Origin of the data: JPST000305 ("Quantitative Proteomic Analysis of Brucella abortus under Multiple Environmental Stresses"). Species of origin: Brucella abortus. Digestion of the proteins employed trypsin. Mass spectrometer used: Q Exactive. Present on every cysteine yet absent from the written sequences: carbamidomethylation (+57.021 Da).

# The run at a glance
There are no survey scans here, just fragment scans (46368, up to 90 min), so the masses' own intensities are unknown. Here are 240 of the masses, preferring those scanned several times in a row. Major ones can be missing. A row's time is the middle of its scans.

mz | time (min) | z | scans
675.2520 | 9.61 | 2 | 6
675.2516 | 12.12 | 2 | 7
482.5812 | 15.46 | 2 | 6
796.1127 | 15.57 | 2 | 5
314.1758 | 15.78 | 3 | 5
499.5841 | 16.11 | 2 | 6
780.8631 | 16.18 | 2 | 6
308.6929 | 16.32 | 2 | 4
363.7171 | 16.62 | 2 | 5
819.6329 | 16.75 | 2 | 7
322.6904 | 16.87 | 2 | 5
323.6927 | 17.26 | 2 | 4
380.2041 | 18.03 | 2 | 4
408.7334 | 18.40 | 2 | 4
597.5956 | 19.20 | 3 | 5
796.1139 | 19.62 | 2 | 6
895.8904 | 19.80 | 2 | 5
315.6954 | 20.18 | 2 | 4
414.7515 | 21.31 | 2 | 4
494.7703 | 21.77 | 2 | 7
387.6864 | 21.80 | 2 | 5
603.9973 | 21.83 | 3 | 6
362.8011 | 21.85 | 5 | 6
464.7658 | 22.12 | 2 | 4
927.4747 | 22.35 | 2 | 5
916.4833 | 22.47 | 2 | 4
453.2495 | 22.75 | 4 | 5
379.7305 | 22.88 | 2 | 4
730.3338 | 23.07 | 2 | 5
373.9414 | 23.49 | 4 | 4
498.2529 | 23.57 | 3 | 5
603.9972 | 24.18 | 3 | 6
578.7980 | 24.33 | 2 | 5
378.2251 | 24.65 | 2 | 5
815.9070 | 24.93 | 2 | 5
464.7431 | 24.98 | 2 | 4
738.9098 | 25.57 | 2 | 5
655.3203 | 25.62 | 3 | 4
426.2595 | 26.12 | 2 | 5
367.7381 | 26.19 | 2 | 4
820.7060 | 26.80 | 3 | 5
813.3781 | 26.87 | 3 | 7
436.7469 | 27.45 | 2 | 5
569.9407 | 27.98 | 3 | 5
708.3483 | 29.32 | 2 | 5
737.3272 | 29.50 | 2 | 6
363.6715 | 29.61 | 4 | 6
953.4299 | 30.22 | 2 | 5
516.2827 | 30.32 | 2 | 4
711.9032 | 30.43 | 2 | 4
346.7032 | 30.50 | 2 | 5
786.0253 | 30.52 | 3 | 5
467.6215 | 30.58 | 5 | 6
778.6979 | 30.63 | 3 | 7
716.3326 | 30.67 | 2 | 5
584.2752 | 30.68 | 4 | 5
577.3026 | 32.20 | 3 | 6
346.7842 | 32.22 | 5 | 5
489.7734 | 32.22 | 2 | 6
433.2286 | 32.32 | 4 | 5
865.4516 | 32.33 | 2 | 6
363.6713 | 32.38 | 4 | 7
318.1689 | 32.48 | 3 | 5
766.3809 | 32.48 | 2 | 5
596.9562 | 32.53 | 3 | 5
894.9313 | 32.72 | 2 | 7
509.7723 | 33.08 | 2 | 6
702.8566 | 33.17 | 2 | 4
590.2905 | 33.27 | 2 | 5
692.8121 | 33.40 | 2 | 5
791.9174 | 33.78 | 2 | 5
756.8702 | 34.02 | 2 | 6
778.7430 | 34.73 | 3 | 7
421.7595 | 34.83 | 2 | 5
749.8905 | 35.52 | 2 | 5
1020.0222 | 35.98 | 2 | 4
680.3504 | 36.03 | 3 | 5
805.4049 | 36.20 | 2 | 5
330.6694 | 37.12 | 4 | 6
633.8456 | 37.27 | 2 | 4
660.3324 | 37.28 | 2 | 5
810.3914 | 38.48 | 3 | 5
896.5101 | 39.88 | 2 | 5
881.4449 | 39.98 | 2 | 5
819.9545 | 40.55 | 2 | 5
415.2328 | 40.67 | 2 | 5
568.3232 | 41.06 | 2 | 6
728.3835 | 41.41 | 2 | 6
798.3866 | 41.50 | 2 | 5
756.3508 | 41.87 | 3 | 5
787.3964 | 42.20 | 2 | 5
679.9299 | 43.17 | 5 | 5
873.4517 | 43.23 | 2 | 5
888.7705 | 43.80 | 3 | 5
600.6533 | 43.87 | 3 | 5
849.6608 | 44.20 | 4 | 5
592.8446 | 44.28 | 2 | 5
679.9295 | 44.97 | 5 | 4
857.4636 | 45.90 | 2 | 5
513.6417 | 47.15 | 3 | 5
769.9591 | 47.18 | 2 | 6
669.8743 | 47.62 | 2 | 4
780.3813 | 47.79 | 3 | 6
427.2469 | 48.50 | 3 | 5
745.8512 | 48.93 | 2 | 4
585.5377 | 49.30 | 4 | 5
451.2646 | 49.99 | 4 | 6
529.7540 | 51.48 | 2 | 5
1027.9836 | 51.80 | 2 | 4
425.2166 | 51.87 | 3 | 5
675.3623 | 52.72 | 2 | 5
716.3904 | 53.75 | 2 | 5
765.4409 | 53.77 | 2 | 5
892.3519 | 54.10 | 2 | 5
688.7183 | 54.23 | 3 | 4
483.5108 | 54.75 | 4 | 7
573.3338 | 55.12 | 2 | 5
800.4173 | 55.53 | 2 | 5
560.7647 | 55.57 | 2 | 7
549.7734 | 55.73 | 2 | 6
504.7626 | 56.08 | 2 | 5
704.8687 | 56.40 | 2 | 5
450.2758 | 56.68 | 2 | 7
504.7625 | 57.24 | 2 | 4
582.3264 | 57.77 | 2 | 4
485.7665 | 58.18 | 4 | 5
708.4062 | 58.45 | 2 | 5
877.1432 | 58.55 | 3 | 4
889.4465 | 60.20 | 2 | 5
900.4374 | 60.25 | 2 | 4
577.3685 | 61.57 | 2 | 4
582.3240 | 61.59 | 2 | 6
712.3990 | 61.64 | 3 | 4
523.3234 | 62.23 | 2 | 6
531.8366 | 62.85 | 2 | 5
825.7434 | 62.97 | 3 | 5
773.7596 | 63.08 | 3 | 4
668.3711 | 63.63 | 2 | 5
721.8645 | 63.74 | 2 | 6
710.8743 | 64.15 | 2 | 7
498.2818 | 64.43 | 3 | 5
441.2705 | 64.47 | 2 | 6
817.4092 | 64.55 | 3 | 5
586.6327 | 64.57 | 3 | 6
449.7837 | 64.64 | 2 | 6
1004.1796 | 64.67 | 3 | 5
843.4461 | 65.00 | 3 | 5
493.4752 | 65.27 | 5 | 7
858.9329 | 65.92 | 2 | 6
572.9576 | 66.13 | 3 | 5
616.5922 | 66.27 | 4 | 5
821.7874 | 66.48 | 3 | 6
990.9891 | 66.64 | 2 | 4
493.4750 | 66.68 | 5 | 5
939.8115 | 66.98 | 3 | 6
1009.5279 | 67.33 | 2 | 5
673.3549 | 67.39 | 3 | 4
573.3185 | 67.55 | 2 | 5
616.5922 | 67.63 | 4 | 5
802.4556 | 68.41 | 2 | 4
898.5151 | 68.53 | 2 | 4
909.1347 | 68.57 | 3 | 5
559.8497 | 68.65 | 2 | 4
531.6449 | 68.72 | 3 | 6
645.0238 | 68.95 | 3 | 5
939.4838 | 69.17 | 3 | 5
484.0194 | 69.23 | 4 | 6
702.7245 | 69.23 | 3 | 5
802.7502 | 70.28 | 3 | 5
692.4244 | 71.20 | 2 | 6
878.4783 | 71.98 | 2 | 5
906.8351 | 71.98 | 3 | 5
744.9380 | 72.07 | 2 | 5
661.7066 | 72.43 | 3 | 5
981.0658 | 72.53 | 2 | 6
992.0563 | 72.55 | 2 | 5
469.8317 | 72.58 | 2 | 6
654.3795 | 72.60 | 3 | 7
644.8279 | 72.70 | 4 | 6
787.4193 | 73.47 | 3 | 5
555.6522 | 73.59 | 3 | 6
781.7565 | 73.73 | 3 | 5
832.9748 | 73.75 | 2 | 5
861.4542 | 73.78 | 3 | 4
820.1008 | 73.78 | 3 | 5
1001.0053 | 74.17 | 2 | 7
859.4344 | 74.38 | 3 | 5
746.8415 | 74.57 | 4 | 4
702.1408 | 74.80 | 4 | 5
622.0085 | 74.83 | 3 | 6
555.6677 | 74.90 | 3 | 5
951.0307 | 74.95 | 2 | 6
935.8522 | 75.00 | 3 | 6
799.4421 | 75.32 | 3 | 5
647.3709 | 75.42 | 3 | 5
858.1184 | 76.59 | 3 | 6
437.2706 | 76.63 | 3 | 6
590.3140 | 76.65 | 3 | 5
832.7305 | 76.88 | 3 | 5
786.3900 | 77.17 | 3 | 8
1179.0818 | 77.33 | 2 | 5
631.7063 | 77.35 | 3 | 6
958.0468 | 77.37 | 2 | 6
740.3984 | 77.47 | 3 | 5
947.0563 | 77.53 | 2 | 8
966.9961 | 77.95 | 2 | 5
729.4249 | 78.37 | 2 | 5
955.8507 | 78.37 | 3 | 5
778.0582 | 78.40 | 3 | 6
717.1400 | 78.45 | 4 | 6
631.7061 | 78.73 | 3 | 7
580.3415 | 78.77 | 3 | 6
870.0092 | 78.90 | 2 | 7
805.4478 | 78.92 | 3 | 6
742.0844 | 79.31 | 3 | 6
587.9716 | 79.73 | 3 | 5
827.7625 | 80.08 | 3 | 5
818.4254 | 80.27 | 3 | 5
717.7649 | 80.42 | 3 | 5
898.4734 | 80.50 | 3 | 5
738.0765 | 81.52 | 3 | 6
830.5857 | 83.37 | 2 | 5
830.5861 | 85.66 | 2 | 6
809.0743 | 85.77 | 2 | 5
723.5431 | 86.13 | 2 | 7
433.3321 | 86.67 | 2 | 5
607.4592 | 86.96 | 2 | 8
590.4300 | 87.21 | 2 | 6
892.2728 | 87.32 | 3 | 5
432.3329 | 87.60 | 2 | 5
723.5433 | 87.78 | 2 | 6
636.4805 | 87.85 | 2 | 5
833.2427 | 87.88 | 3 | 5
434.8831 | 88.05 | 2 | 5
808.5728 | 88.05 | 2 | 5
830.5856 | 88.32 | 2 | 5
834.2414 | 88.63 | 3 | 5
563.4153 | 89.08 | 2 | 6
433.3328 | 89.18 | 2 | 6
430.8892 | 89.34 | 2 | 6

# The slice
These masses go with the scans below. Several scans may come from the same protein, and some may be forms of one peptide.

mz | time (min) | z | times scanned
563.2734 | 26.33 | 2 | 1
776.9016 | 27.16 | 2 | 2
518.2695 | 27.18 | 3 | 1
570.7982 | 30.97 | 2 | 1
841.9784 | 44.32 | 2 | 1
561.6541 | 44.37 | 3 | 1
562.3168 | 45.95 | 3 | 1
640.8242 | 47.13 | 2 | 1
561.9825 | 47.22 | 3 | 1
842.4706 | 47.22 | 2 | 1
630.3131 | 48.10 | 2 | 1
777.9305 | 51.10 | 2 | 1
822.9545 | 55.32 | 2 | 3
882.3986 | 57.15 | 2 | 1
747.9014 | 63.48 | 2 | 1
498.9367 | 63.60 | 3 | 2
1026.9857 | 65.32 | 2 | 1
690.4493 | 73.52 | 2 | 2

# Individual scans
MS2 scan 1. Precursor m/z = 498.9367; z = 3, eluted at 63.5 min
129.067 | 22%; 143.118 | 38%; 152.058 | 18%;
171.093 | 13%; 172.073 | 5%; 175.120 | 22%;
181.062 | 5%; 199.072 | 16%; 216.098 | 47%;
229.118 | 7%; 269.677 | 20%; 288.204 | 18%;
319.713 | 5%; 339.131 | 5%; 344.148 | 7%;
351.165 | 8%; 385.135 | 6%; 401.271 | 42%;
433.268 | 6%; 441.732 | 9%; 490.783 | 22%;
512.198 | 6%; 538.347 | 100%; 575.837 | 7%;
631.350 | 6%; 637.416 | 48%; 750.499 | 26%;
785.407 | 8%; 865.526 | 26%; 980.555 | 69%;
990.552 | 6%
Suggested sequence: TNEGIDDLVHLIR
How sure: secure, 99%
Protein: Urease accessory protein UreG 2 (ureG2, Q57CE5)
Assigned peaks: 538.347 [y4] | 980.555 [y8] | 637.416 [y5] | 216.098 [b2] | 865.526 [y7] | 750.499 [y6] | 490.783 [y8(2+)] | 175.120 [y1] | 269.677 [y4(2+)] | 288.204 [y2] | 199.072 [b2-NH3] | 344.148 [int. IDD] | 229.118 [int. ID] | 575.837 [y10(2+)] | 433.268 [y7(2+)] | 631.350 [y11-H2O(2+)] | 385.135 [b4-NH3]

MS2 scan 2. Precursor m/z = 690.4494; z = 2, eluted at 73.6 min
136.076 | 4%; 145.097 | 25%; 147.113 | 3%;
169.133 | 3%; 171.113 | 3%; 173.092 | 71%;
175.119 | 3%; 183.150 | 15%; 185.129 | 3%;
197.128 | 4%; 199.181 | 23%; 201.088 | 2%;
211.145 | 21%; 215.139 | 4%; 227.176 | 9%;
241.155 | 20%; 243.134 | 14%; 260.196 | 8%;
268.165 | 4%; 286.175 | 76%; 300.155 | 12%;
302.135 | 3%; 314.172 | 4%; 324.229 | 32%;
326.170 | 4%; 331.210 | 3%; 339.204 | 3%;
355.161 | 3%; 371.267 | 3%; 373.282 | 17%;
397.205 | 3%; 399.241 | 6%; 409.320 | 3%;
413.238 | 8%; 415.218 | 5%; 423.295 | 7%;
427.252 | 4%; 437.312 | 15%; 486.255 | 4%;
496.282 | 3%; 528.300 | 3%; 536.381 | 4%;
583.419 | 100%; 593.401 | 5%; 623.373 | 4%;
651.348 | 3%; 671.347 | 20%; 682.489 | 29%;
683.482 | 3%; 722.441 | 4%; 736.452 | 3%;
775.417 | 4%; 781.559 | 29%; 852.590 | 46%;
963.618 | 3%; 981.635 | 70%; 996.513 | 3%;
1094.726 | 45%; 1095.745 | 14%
Suggested sequence: TAIIEAVVPILIK
How sure: secure, 99%
Protein: Urease accessory protein UreG 2 (ureG2, Q57CE5)
Assigned peaks: 583.419 [y5] | 286.175 [b3] | 173.092 [b2] | 981.635 [y9] | 852.590 [y8] | 1094.726 [y10] | 324.229 [int. PIL] | 781.559 [y7] | 682.489 [y6] | 145.097 [a2] | 199.181 [int. II-CO] | 211.145 [int. PI] | 373.282 [y3] | 437.312 [int. PILI] | 183.150 [int. PI-CO] | 243.134 [int. IE] | 300.155 [int. EAV] | 227.176 [int. II] | 413.238 [int. IEAV] | 260.196 [y2] | 423.295 [int. VPIL] | 215.139 [int. IE-CO] | 197.128 [int. VP] | 314.172 [int. IEA] | 268.165 [b3-H2O] | 169.133 [int. VP-CO] | 171.113 [int. AV] | 963.618 [y9-H2O] | 185.129 [int. AI] | 147.113 [y1] | 528.300 [b5] | 201.088 [int. EA]

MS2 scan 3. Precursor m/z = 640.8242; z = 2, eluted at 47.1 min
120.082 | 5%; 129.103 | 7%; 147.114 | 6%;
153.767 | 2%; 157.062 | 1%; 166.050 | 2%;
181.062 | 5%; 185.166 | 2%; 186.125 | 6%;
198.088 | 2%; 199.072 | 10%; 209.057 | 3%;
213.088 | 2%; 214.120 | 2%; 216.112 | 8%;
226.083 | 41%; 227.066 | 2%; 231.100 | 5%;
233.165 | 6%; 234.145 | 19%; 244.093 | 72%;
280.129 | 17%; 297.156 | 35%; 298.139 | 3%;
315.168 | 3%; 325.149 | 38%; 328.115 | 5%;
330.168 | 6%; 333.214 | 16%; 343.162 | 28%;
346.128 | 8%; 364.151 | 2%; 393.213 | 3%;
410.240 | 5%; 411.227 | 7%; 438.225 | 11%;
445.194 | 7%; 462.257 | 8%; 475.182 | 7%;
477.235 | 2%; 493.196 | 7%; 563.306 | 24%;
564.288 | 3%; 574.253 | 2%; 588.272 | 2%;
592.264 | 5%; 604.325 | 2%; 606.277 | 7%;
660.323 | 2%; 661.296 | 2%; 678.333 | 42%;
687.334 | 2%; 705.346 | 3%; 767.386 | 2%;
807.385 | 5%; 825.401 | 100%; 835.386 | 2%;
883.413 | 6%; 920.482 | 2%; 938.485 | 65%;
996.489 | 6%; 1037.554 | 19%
Suggested sequence: ENVLFDTEVSK
How sure: secure, 99%
Protein: Urease accessory protein UreG 2 (ureG2, Q57CE5)
Assigned peaks: 825.401 [y7] | 244.093 [b2] | 938.485 [y8] | 678.333 [y6] | 226.083 [b2-H2O] | 325.149 [b3-H2O] | 343.162 [b3] | 563.306 [y5] | 1037.554 [y9] | 234.145 [y2] | 333.214 [y3] | 346.128 [int. DTE] | 462.257 [y4] | 445.194 [int. DTEV] | 493.196 [int. FDTE] | 129.103 [y1-H2O] | 147.114 [y1] | 186.125 [int. NV-CO] | 330.168 [int. TEV] | 807.385 [y7-H2O] | 120.082 [Imm-F] | 328.115 [int. DTE-H2O] | 231.100 [int. TE] | 315.168 [a3] | 227.066 [b2-NH3] | 214.120 [int. NV] | 660.323 [y6-H2O] | 364.151 [int. FDT] | 920.482 [y8-H2O] | 477.235 [int. LFDT] | 213.088 [int. TE-H2O]

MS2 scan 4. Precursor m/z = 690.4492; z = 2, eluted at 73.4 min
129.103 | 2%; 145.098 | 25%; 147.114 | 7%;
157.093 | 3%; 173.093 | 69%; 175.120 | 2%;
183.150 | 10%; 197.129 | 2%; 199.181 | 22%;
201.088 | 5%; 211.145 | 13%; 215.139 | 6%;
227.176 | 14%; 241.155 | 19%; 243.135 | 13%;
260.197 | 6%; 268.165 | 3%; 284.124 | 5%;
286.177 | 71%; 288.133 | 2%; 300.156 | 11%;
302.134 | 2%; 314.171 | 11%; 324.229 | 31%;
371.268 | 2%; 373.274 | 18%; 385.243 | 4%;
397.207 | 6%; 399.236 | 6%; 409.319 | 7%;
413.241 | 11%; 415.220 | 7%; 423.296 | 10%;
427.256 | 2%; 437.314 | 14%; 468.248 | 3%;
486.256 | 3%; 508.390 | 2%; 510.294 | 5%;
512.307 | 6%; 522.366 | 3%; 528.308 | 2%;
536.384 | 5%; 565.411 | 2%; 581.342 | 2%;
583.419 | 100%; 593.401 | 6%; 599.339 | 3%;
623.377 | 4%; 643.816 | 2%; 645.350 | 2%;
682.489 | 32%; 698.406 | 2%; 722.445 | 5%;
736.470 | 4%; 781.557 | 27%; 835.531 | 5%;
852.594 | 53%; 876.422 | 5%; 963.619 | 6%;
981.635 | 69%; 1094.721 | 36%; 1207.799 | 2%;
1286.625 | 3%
Same precursor as scan 2 and at about the same time. Recurring here: scan 2's y1, y2, y5, y6, y7, y8, y9 and y10.
Suggested sequence: TAIIEAVVPILIK
How sure: secure, 99%
Protein: Urease accessory protein UreG 2 (ureG2, Q57CE5)
Assigned peaks: 583.419 [y5] | 286.177 [b3] | 173.093 [b2] | 981.635 [y9] | 852.594 [y8] | 1094.721 [y10] | 682.489 [y6] | 324.229 [int. PIL] | 781.557 [y7] | 145.098 [a2] | 199.181 [int. II-CO] | 437.314 [int. PILI] | 227.176 [int. II] | 243.135 [int. IE] | 211.145 [int. PI] | 413.241 [int. IEAV] | 300.156 [int. EAV] | 314.171 [int. IEA] | 183.150 [int. PI-CO] | 423.296 [int. VPIL] | 147.114 [y1] | 260.197 [y2] | 963.619 [y9-H2O] | 215.139 [int. IE-CO] | 201.088 [int. EA] | 510.294 [b5-H2O] | 599.339 [b6] | 268.165 [b3-H2O] | 698.406 [b7] | 427.256 [int. AIIE] | 1207.799 [y11] | 197.129 [int. VP] | 528.308 [b5] | 129.103 [y1-H2O]

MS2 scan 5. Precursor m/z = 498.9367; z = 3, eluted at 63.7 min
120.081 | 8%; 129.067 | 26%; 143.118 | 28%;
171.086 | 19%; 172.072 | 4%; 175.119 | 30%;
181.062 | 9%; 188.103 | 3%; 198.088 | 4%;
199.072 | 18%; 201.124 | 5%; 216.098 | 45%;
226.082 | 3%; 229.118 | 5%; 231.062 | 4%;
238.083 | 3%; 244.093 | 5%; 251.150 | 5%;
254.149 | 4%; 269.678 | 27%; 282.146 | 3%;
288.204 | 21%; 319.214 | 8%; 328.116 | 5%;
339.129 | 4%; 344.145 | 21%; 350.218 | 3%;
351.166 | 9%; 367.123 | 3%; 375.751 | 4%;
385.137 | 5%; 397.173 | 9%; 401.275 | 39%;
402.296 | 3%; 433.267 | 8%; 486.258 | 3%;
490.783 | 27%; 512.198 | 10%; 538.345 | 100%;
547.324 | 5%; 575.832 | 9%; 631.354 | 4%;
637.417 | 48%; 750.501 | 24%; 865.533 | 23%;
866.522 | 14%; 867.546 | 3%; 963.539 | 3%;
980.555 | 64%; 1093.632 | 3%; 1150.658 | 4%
Same precursor as scan 1 and at about the same time. Shared peaks include scan 1's y4(2+), y5, y6, y7, y7(2+), y8, y8(2+) and y10(2+).
Suggested sequence: TNEGIDDLVHLIR
How sure: secure, 99%
Protein: Urease accessory protein UreG 2 (ureG2, Q57CE5)
Assigned peaks: 538.345 [y4] | 980.555 [y8] | 637.417 [y5] | 216.098 [b2] | 175.119 [y1] | 490.783 [y8(2+)] | 269.678 [y4(2+)] | 750.501 [y6] | 865.533 [y7] | 344.145 [int. IDD] | 288.204 [y2] | 199.072 [b2-NH3] | 575.832 [y10(2+)] | 433.267 [y7(2+)] | 319.214 [y5(2+)] | 385.137 [b4-NH3] | 244.093 [int. NE] | 328.116 [b3-NH3] | 251.150 [int. HL] | 547.324 [y9(2+)] | 229.118 [int. ID] | 201.124 [int. ID-CO] | 375.751 [y6(2+)] | 1150.658 [y10] | 231.062 [int. DD] | 631.354 [y11-H2O(2+)] | 198.088 [b2-H2O] | 963.539 [y8-NH3] | 350.218 [int. LVH] | 1093.632 [y9] | 188.103 [a2] | 226.082 [int. NE-H2O]

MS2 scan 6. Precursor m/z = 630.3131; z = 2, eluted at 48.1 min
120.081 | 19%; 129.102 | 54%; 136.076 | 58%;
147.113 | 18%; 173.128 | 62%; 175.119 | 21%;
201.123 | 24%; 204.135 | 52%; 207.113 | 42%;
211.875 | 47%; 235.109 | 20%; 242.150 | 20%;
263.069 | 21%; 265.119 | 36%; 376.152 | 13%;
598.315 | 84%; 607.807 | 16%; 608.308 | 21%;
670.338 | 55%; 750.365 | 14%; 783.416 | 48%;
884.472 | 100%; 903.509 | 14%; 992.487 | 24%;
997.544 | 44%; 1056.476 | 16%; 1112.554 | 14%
Suggested sequence: no peptide assigned

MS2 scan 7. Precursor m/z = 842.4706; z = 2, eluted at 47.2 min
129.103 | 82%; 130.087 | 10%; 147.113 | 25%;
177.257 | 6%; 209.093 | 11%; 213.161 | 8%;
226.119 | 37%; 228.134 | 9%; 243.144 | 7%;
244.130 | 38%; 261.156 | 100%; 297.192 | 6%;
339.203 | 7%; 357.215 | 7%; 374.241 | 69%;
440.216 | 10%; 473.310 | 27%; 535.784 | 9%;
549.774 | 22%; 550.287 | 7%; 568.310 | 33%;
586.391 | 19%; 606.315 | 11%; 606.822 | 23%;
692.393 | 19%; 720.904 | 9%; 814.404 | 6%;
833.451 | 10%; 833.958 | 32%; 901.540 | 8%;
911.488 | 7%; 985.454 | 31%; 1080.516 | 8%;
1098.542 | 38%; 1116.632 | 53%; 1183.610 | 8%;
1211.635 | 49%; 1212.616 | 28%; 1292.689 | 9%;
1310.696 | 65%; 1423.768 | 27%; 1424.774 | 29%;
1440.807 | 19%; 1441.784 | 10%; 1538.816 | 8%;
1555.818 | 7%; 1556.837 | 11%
Suggested sequence: KN[+0.9840]GPGISQSDILVINK
How sure: probable, 90%
Protein: Urease accessory protein UreG 2 (ureG2, Q57CE5)
Assigned peaks: 261.156 [y2] | 129.103 [y1-H2O] | 374.241 [y3] | 1310.696 [b13] | 1116.632 [y10] | 1211.635 [b12] | 1098.542 [b11] | 244.130 [b2] | 226.119 [b2-H2O] | 568.310 [b6] | 833.958 [precursor-NH3(2+)] | 985.454 [b10] | 1424.774 [b14 M+1] | 473.310 [y4] | 1423.768 [b14] | 147.113 [y1] | 549.774 [b11(2+)] | 586.391 [y5] | 692.393 [y13(2+)] | 1440.807 [y14] | 606.315 [b12(2+)] | 833.451 [precursor-H2O(2+)] | 130.087 [y1-NH3] | 720.904 [y14(2+)] | 228.134 [int. IN] | 1292.689 [b13-H2O] | 901.540 [y8] | 213.161 [int. LV] | 1080.516 [b11-H2O] | 1538.816 [y15-NH3] | 1555.818 [y15] | 357.215 [y3-NH3] | 243.144 [y2-H2O]

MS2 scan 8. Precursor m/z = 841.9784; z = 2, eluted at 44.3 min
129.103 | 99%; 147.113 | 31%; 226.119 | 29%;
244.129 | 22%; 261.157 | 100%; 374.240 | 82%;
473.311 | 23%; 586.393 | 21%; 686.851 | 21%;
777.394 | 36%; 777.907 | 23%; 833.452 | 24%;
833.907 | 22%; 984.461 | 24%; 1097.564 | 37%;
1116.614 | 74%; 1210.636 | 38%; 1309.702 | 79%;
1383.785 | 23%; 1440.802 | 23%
Against scan 7, the neutral mass is about 0.98 Da lighter. The peaks in common include that scan's y1, y2, y3, y4, y5, y10 and y14. Moved by the same mass: scan 7's b10 to 984.461, b11 to 1097.564, b12 to 1210.636, b13 to 1309.702.
Suggested sequence: KNGPGISQSDILVINK
How sure: secure, 99%
Protein: Urease accessory protein UreG 2 (ureG2, Q57CE5)
Assigned peaks: 261.157 [y2] | 129.103 [y1-H2O] | 374.240 [y3] | 1309.702 [b13] | 1116.614 [y10] | 1210.636 [b12] | 1097.564 [b11] | 147.113 [y1] | 226.119 [b2-NH3] | 833.452 [precursor-NH3(2+)] | 984.461 [b10] | 1440.802 [y14] | 1383.785 [y13] | 473.311 [y4] | 244.129 [y2-NH3] | 586.393 [y5]

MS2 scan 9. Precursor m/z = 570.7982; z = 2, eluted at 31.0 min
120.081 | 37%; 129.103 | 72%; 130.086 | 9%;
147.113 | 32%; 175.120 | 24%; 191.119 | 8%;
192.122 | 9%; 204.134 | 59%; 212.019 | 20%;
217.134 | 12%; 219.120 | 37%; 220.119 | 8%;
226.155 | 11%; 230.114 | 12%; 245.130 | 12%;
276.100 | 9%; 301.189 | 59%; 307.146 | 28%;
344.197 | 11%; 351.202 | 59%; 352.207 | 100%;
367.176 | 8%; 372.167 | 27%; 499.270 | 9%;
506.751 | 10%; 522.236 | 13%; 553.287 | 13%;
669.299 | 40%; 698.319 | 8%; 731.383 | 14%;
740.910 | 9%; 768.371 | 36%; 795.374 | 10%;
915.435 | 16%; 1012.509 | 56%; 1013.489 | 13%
Suggested sequence: KPFVFTNCK
How sure: secure, 99%
Protein: Urease accessory protein UreG 2 (ureG2, Q57CE5)
Assigned peaks: 129.103 [y1-H2O] | 1012.509 [y8] | 669.299 [y5] | 120.081 [Imm-F] | 768.371 [y6] | 147.113 [y1] | 307.146 [y2] | 915.435 [y7] | 522.236 [y4] | 226.155 [b2] | 344.197 [int. PFV] | 506.751 [y8(2+)] | 130.086 [y1-NH3]

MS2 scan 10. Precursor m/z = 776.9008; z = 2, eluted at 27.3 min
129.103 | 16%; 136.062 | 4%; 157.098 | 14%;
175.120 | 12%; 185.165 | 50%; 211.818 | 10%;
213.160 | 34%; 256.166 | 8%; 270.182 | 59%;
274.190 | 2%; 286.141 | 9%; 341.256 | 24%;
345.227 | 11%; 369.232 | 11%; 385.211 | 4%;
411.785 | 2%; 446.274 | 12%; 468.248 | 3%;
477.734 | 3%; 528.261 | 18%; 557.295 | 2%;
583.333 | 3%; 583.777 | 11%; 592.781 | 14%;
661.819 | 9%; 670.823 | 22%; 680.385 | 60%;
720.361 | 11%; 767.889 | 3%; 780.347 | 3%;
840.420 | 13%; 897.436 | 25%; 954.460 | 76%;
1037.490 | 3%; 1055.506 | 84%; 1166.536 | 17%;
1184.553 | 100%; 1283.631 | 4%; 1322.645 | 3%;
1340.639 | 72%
Suggested sequence: IVGVETGGCPHTAVR
How sure: secure, 99%
Protein: Urease accessory protein UreG 2 (ureG2, Q57CE5)
Assigned peaks: 1184.553 [y11] | 1055.506 [y10] | 954.460 [y9] | 1340.639 [y13] | 680.385 [y6] | 270.182 [b3] | 185.165 [a2] | 213.160 [b2] | 897.436 [y8] | 670.823 [y13(2+)] | 528.261 [y10(2+)] | 1166.536 [y11-H2O] | 129.103 [int. VG-CO] | 592.781 [y11(2+)] | 157.098 [int. VG] | 840.420 [y7] | 446.274 [y4] | 175.120 [y1] | 583.777 [y11-H2O(2+)] | 345.227 [y3] | 720.361 [y14(2+)] | 286.141 [int. GVE] | 661.819 [y13-H2O(2+)] | 256.166 [int. VGV] | 1283.631 [y12] | 385.211 [int. VGVE] | 767.889 [precursor-H2O(2+)] | 1037.490 [y10-H2O] | 1322.645 [y13-H2O] | 477.734 [y9(2+)] | 583.333 [y5] | 274.190 [y2]

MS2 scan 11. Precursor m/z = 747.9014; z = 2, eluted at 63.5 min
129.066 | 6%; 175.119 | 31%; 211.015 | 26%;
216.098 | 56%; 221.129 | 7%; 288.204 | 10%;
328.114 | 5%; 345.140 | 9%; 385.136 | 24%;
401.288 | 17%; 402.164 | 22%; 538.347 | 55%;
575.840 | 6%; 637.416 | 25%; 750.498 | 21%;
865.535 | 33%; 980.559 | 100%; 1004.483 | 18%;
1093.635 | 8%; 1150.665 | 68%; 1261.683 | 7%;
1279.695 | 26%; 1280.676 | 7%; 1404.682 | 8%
Same neutral mass as scan 1, in a different charge state and at about the same time. Recurring here: that scan's y1, y2, y4, y5, y6, y7, y8 and y10(2+).
Suggested sequence: TNEGIDDLVHLIR
How sure: secure, 99%
Protein: Urease accessory protein UreG 2 (ureG2, Q57CE5)
Assigned peaks: 980.559 [y8] | 1150.665 [y10] | 216.098 [b2] | 538.347 [y4] | 865.535 [y7] | 175.119 [y1] | 1279.695 [y11] | 637.416 [y5] | 385.136 [b4-NH3] | 402.164 [b4] | 750.498 [y6] | 401.288 [y3] | 288.204 [y2] | 345.140 [b3] | 1093.635 [y9] | 1261.683 [y11-H2O] | 575.840 [y10(2+)] | 328.114 [b3-NH3]

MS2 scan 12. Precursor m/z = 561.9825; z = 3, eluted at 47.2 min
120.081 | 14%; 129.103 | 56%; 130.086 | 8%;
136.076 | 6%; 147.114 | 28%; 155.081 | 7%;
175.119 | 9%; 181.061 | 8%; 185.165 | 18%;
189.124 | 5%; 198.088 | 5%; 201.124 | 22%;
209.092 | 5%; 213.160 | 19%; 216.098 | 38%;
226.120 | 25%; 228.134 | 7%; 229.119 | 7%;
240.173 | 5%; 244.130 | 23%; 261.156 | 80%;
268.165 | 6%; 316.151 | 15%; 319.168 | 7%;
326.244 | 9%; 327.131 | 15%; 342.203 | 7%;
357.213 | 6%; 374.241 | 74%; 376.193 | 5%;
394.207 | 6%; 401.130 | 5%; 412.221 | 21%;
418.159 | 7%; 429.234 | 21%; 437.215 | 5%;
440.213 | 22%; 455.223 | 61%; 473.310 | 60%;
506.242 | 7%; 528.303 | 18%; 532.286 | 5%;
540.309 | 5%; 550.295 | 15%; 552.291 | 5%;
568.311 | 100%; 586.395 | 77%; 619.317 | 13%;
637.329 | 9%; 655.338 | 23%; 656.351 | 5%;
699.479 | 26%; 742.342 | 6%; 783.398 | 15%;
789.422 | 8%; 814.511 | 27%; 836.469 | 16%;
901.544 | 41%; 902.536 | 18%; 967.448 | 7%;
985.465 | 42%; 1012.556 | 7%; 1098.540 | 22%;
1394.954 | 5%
The same neutral mass as scan 7, in a different charge state and at about the same time. Recurring here: that scan's b10, b11, y1, y2, y3, y4, y5 and y8.
Suggested sequence: KN[+0.9840]GPGISQSDILVINK
How sure: favoured, 70%
Alternatives: other (outside chance, 30%)
Protein: Urease accessory protein UreG 2 (ureG2, Q57CE5), if the peptide is right
Assigned peaks: 568.311 [b6] | 261.156 [y2] | 586.395 [y5] | 374.241 [y3] | 455.223 [b5] | 473.310 [y4] | 129.103 [y1-H2O] | 985.465 [b10] | 901.544 [y8] | 216.098 [int. SQ] | 147.114 [y1] | 814.511 [y7] | 699.479 [y6] | 226.120 [b2-H2O] | 655.338 [b7] | 244.130 [b2] | 201.124 [int. IS] | 1098.540 [b11] | 429.234 [int. SDIL] | 213.160 [int. LV] | 185.165 [int. LV-CO] | 316.151 [int. SDI] | 550.295 [b6-H2O] | 327.131 [int. N[+0.9840]GPG] | 783.398 [b8] | 637.329 [b7-H2O] | 326.244 [int. ILV] | 130.086 [y1-NH3] | 967.448 [b10-H2O] | 418.159 [int. SQSD] | 319.168 [b7-H2O(2+)] | 229.119 [int. DI] | 1012.556 [y9-NH3] | 155.081 [int. GP] | 342.203 [int. DIL] | 228.134 [int. IN] | 268.165 [int. PGI] | 357.213 [y3-NH3] | 437.215 [b5-H2O] | 198.088 [int. SQ-H2O]

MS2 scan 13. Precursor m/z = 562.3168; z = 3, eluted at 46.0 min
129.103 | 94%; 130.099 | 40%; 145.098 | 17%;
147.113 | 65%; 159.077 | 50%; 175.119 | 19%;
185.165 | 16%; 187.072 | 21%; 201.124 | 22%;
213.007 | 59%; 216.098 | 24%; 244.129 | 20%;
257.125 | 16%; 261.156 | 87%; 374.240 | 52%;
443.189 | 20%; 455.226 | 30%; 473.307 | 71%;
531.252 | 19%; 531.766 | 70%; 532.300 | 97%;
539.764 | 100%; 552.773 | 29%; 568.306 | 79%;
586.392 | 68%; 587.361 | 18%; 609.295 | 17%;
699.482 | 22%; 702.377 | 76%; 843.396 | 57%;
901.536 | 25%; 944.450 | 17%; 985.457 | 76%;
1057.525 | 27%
Suggested sequence: KN[+0.9840]GPGISQSDILVINK as its M+1 isotope
How sure: probable, 90%
Protein: Urease accessory protein UreG 2 (ureG2, Q57CE5)
Assigned peaks: 129.103 [y1-H2O] | 261.156 [y2] | 568.306 [b6] | 985.457 [b10] | 473.307 [y4] | 586.392 [y5] | 147.113 [y1] | 374.240 [y3] | 455.226 [b5] | 901.536 [y8] | 699.482 [y6] | 244.129 [b2]

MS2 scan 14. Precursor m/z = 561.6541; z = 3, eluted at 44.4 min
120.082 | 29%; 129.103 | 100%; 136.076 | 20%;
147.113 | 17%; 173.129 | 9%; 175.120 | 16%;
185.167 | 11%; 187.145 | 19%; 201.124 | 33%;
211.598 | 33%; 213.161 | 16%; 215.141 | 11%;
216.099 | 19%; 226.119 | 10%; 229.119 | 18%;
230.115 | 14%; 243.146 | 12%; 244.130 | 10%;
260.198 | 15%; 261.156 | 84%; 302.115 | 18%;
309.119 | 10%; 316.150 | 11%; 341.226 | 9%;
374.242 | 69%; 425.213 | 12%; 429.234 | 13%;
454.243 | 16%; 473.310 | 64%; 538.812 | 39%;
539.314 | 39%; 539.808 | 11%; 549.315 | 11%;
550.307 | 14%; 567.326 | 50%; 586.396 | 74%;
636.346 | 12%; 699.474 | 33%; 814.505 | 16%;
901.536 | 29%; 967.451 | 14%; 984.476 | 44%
The same neutral mass as scan 8, at another charge and at about the same time. Recurring here: that scan's b10, y1, y2, y3, y4 and y5.
Suggested sequence: KNGPGISQSDILVINK
How sure: secure, 99%
Protein: Urease accessory protein UreG 2 (ureG2, Q57CE5)
Assigned peaks: 129.103 [y1-H2O] | 261.156 [y2] | 586.396 [y5] | 374.242 [y3] | 473.310 [y4] | 567.326 [b6] | 984.476 [b10] | 201.124 [int. IS] | 699.474 [y6] | 901.536 [y8] | 216.099 [int. SQ] | 229.119 [int. DI] | 147.113 [y1] | 814.505 [y7] | 454.243 [b5] | 213.161 [int. LV] | 967.451 [b10-NH3] | 429.234 [int. SDIL] | 243.146 [b2] | 636.346 [b7-H2O] | 316.150 [int. SDI] | 185.167 [int. LV-CO] | 549.315 [b6-H2O] | 244.130 [y2-NH3] | 226.119 [b2-NH3] | 173.129 [int. IS-CO]

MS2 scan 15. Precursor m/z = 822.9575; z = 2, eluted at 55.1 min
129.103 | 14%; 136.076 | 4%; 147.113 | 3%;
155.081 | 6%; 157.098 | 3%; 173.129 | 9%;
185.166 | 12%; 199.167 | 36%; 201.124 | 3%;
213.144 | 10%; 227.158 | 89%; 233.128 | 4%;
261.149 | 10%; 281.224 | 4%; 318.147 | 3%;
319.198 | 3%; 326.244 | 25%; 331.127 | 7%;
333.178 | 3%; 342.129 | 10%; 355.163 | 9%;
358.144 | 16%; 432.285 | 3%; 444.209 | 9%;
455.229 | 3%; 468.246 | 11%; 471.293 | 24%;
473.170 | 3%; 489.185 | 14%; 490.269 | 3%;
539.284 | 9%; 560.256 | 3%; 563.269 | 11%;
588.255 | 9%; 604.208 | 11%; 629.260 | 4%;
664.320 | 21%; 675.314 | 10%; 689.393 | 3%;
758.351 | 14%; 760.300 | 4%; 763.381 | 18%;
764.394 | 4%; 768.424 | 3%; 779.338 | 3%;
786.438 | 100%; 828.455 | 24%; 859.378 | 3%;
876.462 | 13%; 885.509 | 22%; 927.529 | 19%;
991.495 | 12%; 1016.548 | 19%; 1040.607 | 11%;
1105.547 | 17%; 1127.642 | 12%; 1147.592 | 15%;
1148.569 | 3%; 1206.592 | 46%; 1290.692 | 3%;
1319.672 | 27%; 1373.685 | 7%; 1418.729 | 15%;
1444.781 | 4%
Suggested sequence: ILVITNDIVTTEDAK
How sure: secure, 99%
Protein: Urease accessory protein UreG 2 (ureG2, Q57CE5)
Assigned peaks: 1206.592 [y11] | 1319.672 [y12] | 326.244 [b3] | 664.320 [y6] | 763.381 [y7] | 1105.547 [y10] | 1418.729 [y13] | 129.103 [y1-H2O] | 876.462 [y8] | 991.495 [y9] | 563.269 [y5] | 444.209 [y4-H2O] | 331.127 [int. TND] | 147.113 [y1] | 201.124 [y2-NH3] | 333.178 [y3]
Likely also present: GVDPEMMVPGAEIATK/2 at m/z 822.91, with 157.098 [b2] | 319.198 [y3] | 432.285 [y4] | 629.260 [b6] | 760.300 [b7] | 786.438 [y8] | 885.509 [y9] | 1016.548 [y10] | 1147.592 [y11] | 1373.685 [y13]

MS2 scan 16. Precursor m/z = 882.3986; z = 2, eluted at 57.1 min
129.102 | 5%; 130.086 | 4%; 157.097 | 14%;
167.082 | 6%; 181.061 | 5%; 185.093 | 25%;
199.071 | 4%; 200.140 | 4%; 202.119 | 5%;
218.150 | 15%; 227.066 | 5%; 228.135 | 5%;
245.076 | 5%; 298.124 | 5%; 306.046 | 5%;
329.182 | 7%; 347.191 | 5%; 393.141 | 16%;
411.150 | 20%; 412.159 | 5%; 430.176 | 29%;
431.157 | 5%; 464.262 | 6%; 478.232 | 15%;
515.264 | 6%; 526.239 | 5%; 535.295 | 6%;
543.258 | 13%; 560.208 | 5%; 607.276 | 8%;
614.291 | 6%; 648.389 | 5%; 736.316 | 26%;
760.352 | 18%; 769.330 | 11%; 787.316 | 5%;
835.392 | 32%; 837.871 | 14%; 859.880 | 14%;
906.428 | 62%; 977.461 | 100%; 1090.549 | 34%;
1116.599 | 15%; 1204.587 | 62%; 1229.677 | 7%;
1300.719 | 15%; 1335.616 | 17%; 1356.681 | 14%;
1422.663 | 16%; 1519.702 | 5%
Suggested sequence: EDPSMNLAAVEEMEAK
How sure: secure, 99%
Protein: Urease accessory protein UreG 2 (ureG2, Q57CE5)
Assigned peaks: 977.461 [y9] | 906.428 [y8] | 1204.587 [y11] | 1090.549 [y10] | 835.392 [y7] | 430.176 [int. PSMN] | 736.316 [y6] | 185.093 [int. PS] | 411.150 [b4-H2O] | 760.352 [y14(2+)] | 1335.616 [y12] | 1422.663 [y13] | 478.232 [y4] | 218.150 [y2] | 157.097 [int. PS-CO] | 543.258 [int. PSMNL] | 769.330 [b7-H2O] | 607.276 [y5] | 329.182 [y3-H2O] | 167.082 [int. PS-H2O] | 614.291 [int. PSMNLA] | 787.316 [b7] | 431.157 [int. DPSM] | 129.102 [y1-H2O] | 560.208 [b5] | 1519.702 [y14] | 228.135 [int. NL] | 227.066 [b2-H2O] | 245.076 [b2] | 347.191 [y3] | 200.140 [y2-H2O] | 130.086 [y1-NH3]

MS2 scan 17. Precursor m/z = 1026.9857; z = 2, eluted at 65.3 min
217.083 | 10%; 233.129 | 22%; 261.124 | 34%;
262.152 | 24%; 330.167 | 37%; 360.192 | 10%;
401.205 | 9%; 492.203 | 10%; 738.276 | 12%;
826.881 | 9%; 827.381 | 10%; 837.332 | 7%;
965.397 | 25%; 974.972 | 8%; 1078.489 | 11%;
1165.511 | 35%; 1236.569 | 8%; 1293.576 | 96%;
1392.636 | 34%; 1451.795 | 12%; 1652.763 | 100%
Suggested sequence: TDLAPYVGASLQVMDDDSR
How sure: secure, 99%
Protein: Urease accessory protein UreG 2 (ureG2, Q57CE5)
Assigned peaks: 1652.763 [y15] | 1293.576 [y12] | 330.167 [b3] | 1165.511 [y10] | 1392.636 [y13] | 261.124 [int. PY] | 965.397 [y8] | 262.152 [y2] | 233.129 [int. PY-CO] | 738.276 [y6] | 1078.489 [y9] | 827.381 [y15(2+) M+1] | 492.203 [y4] | 217.083 [b2] | 360.192 [int. PYV] | 401.205 [b4] | 826.881 [y15(2+)] | 1236.569 [y11] | 837.332 [y7]

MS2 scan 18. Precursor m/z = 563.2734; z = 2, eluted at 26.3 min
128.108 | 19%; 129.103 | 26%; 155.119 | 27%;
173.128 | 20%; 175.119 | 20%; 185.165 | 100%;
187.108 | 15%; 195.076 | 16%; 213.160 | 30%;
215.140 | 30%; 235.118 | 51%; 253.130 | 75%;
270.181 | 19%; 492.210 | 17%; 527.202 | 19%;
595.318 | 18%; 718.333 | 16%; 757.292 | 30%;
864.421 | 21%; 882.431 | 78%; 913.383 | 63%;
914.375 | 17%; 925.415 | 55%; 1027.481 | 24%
Against scan 10, this peptide measures about 427.25 Da lighter. Shared peaks include that scan's b2 and b3. Shifted by that mass: that scan's y6 to 253.130 (y2 here), y9 to 527.202 (y5 here), y11 to 757.292 (y7 here), y13 to 913.383 (y9 here).
Suggested sequence: IVGVETGGCPH
How sure: secure, 99%
Protein: Urease accessory protein UreG 2 (ureG2, Q57CE5)
Assigned peaks: 185.165 [a2] | 253.130 [y2] | 913.383 [y9] | 235.118 [y2-H2O] | 213.160 [b2] | 757.292 [y7] | 270.181 [b3] | 527.202 [y5]

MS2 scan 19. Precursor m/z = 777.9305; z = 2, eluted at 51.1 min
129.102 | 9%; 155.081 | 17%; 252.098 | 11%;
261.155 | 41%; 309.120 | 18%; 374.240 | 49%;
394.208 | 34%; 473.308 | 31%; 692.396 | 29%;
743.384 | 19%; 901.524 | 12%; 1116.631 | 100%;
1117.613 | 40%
Against scan 14, this peptide measures about 128.09 Da lighter. Shared peaks include that scan's y2, y3, y4 and y8.
Suggested sequence: NGPGISQSDILVINK
How sure: probable, 90%
Protein: Urease accessory protein UreG 2 (ureG2, Q57CE5)
Assigned peaks: 1116.631 [y10] | 374.240 [y3] | 261.155 [y2] | 473.308 [y4] | 692.396 [y13(2+)] | 309.120 [b4-NH3] | 155.081 [int. GP] | 901.524 [y8] | 252.098 [b3-NH3] | 129.102 [y1-H2O]

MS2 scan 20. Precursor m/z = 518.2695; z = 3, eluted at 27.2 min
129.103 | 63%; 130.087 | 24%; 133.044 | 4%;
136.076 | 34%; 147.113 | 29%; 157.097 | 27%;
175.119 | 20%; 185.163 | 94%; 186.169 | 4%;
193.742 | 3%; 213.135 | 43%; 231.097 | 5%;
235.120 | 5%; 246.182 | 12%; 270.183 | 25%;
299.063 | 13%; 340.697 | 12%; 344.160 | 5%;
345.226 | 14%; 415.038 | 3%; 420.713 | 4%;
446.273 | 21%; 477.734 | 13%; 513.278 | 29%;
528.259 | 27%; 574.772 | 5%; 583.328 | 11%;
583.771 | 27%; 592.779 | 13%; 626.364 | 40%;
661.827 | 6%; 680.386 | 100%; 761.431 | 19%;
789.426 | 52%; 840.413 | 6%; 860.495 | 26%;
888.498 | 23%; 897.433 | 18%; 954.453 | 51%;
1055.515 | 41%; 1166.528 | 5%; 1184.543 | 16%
Same neutral mass as scan 10, at another charge and at about the same time. The peaks in common include scan 10's y7, y8, y9, y9(2+), y10, y10(2+), y11 and y11(2+).
Suggested sequence: IVGVETGGCPHTAVR
How sure: secure, 99%
Protein: Urease accessory protein UreG 2 (ureG2, Q57CE5)
Assigned peaks: 680.386 [y6] | 185.163 [a2] | 129.103 [int. VG-CO] | 954.453 [y9] | 1055.515 [y10] | 157.097 [int. VG] | 528.259 [y10(2+)] | 583.771 [y11-H2O(2+)] | 270.183 [b3] | 446.273 [y4] | 175.119 [y1] | 897.433 [y8] | 1184.543 [y11] | 345.226 [y3] | 477.734 [y9(2+)] | 592.779 [y11(2+)] | 340.697 [y6(2+)] | 583.328 [y5] | 661.827 [y13-H2O(2+)] | 840.413 [y7] | 231.097 [int. ET] | 1166.528 [y11-H2O] | 235.120 [int. PH] | 133.044 [Imm-C(cam)] | 420.713 [y7(2+)]

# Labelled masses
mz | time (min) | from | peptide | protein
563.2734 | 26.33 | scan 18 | IVGVETGGCPH | ureG2
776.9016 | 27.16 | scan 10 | IVGVETGGCPHTAVR | ureG2
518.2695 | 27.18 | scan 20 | IVGVETGGCPHTAVR | ureG2
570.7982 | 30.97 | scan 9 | KPFVFTNCK | ureG2
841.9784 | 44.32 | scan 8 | KNGPGISQSDILVINK | ureG2
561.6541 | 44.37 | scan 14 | KNGPGISQSDILVINK | ureG2
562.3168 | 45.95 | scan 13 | KN[+0.9840]GPGISQSDILVINK as its M+1 isotope | ureG2
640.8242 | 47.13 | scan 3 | ENVLFDTEVSK | ureG2
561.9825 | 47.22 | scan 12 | KN[+0.9840]GPGISQSDILVINK (uncertain) | ureG2, if the peptide is right
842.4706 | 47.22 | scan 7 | KN[+0.9840]GPGISQSDILVINK | ureG2
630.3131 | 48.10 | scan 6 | unknown | -
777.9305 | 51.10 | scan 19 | NGPGISQSDILVINK | ureG2
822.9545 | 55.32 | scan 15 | ILVITNDIVTTEDAK | ureG2
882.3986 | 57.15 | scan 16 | EDPSMNLAAVEEMEAK | ureG2
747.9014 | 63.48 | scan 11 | TNEGIDDLVHLIR | ureG2
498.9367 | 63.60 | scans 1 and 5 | TNEGIDDLVHLIR | ureG2
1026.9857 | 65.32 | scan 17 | TDLAPYVGASLQVMDDDSR | ureG2
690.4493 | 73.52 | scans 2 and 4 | TAIIEAVVPILIK | ureG2

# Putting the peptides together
- Scans 1, 2, 3, 4, 5, 7, 8, 9, 10, 11, 13, 14, 15, 16, 17, 18, 19 and 20: 11 peptides of Urease accessory protein UreG 2 (ureG2, Q57CE5). These scans cover residues 18-30, 35-49, 64-94, 137-171 and 177-209 of its 212 residues. Scan 12 may belong here too.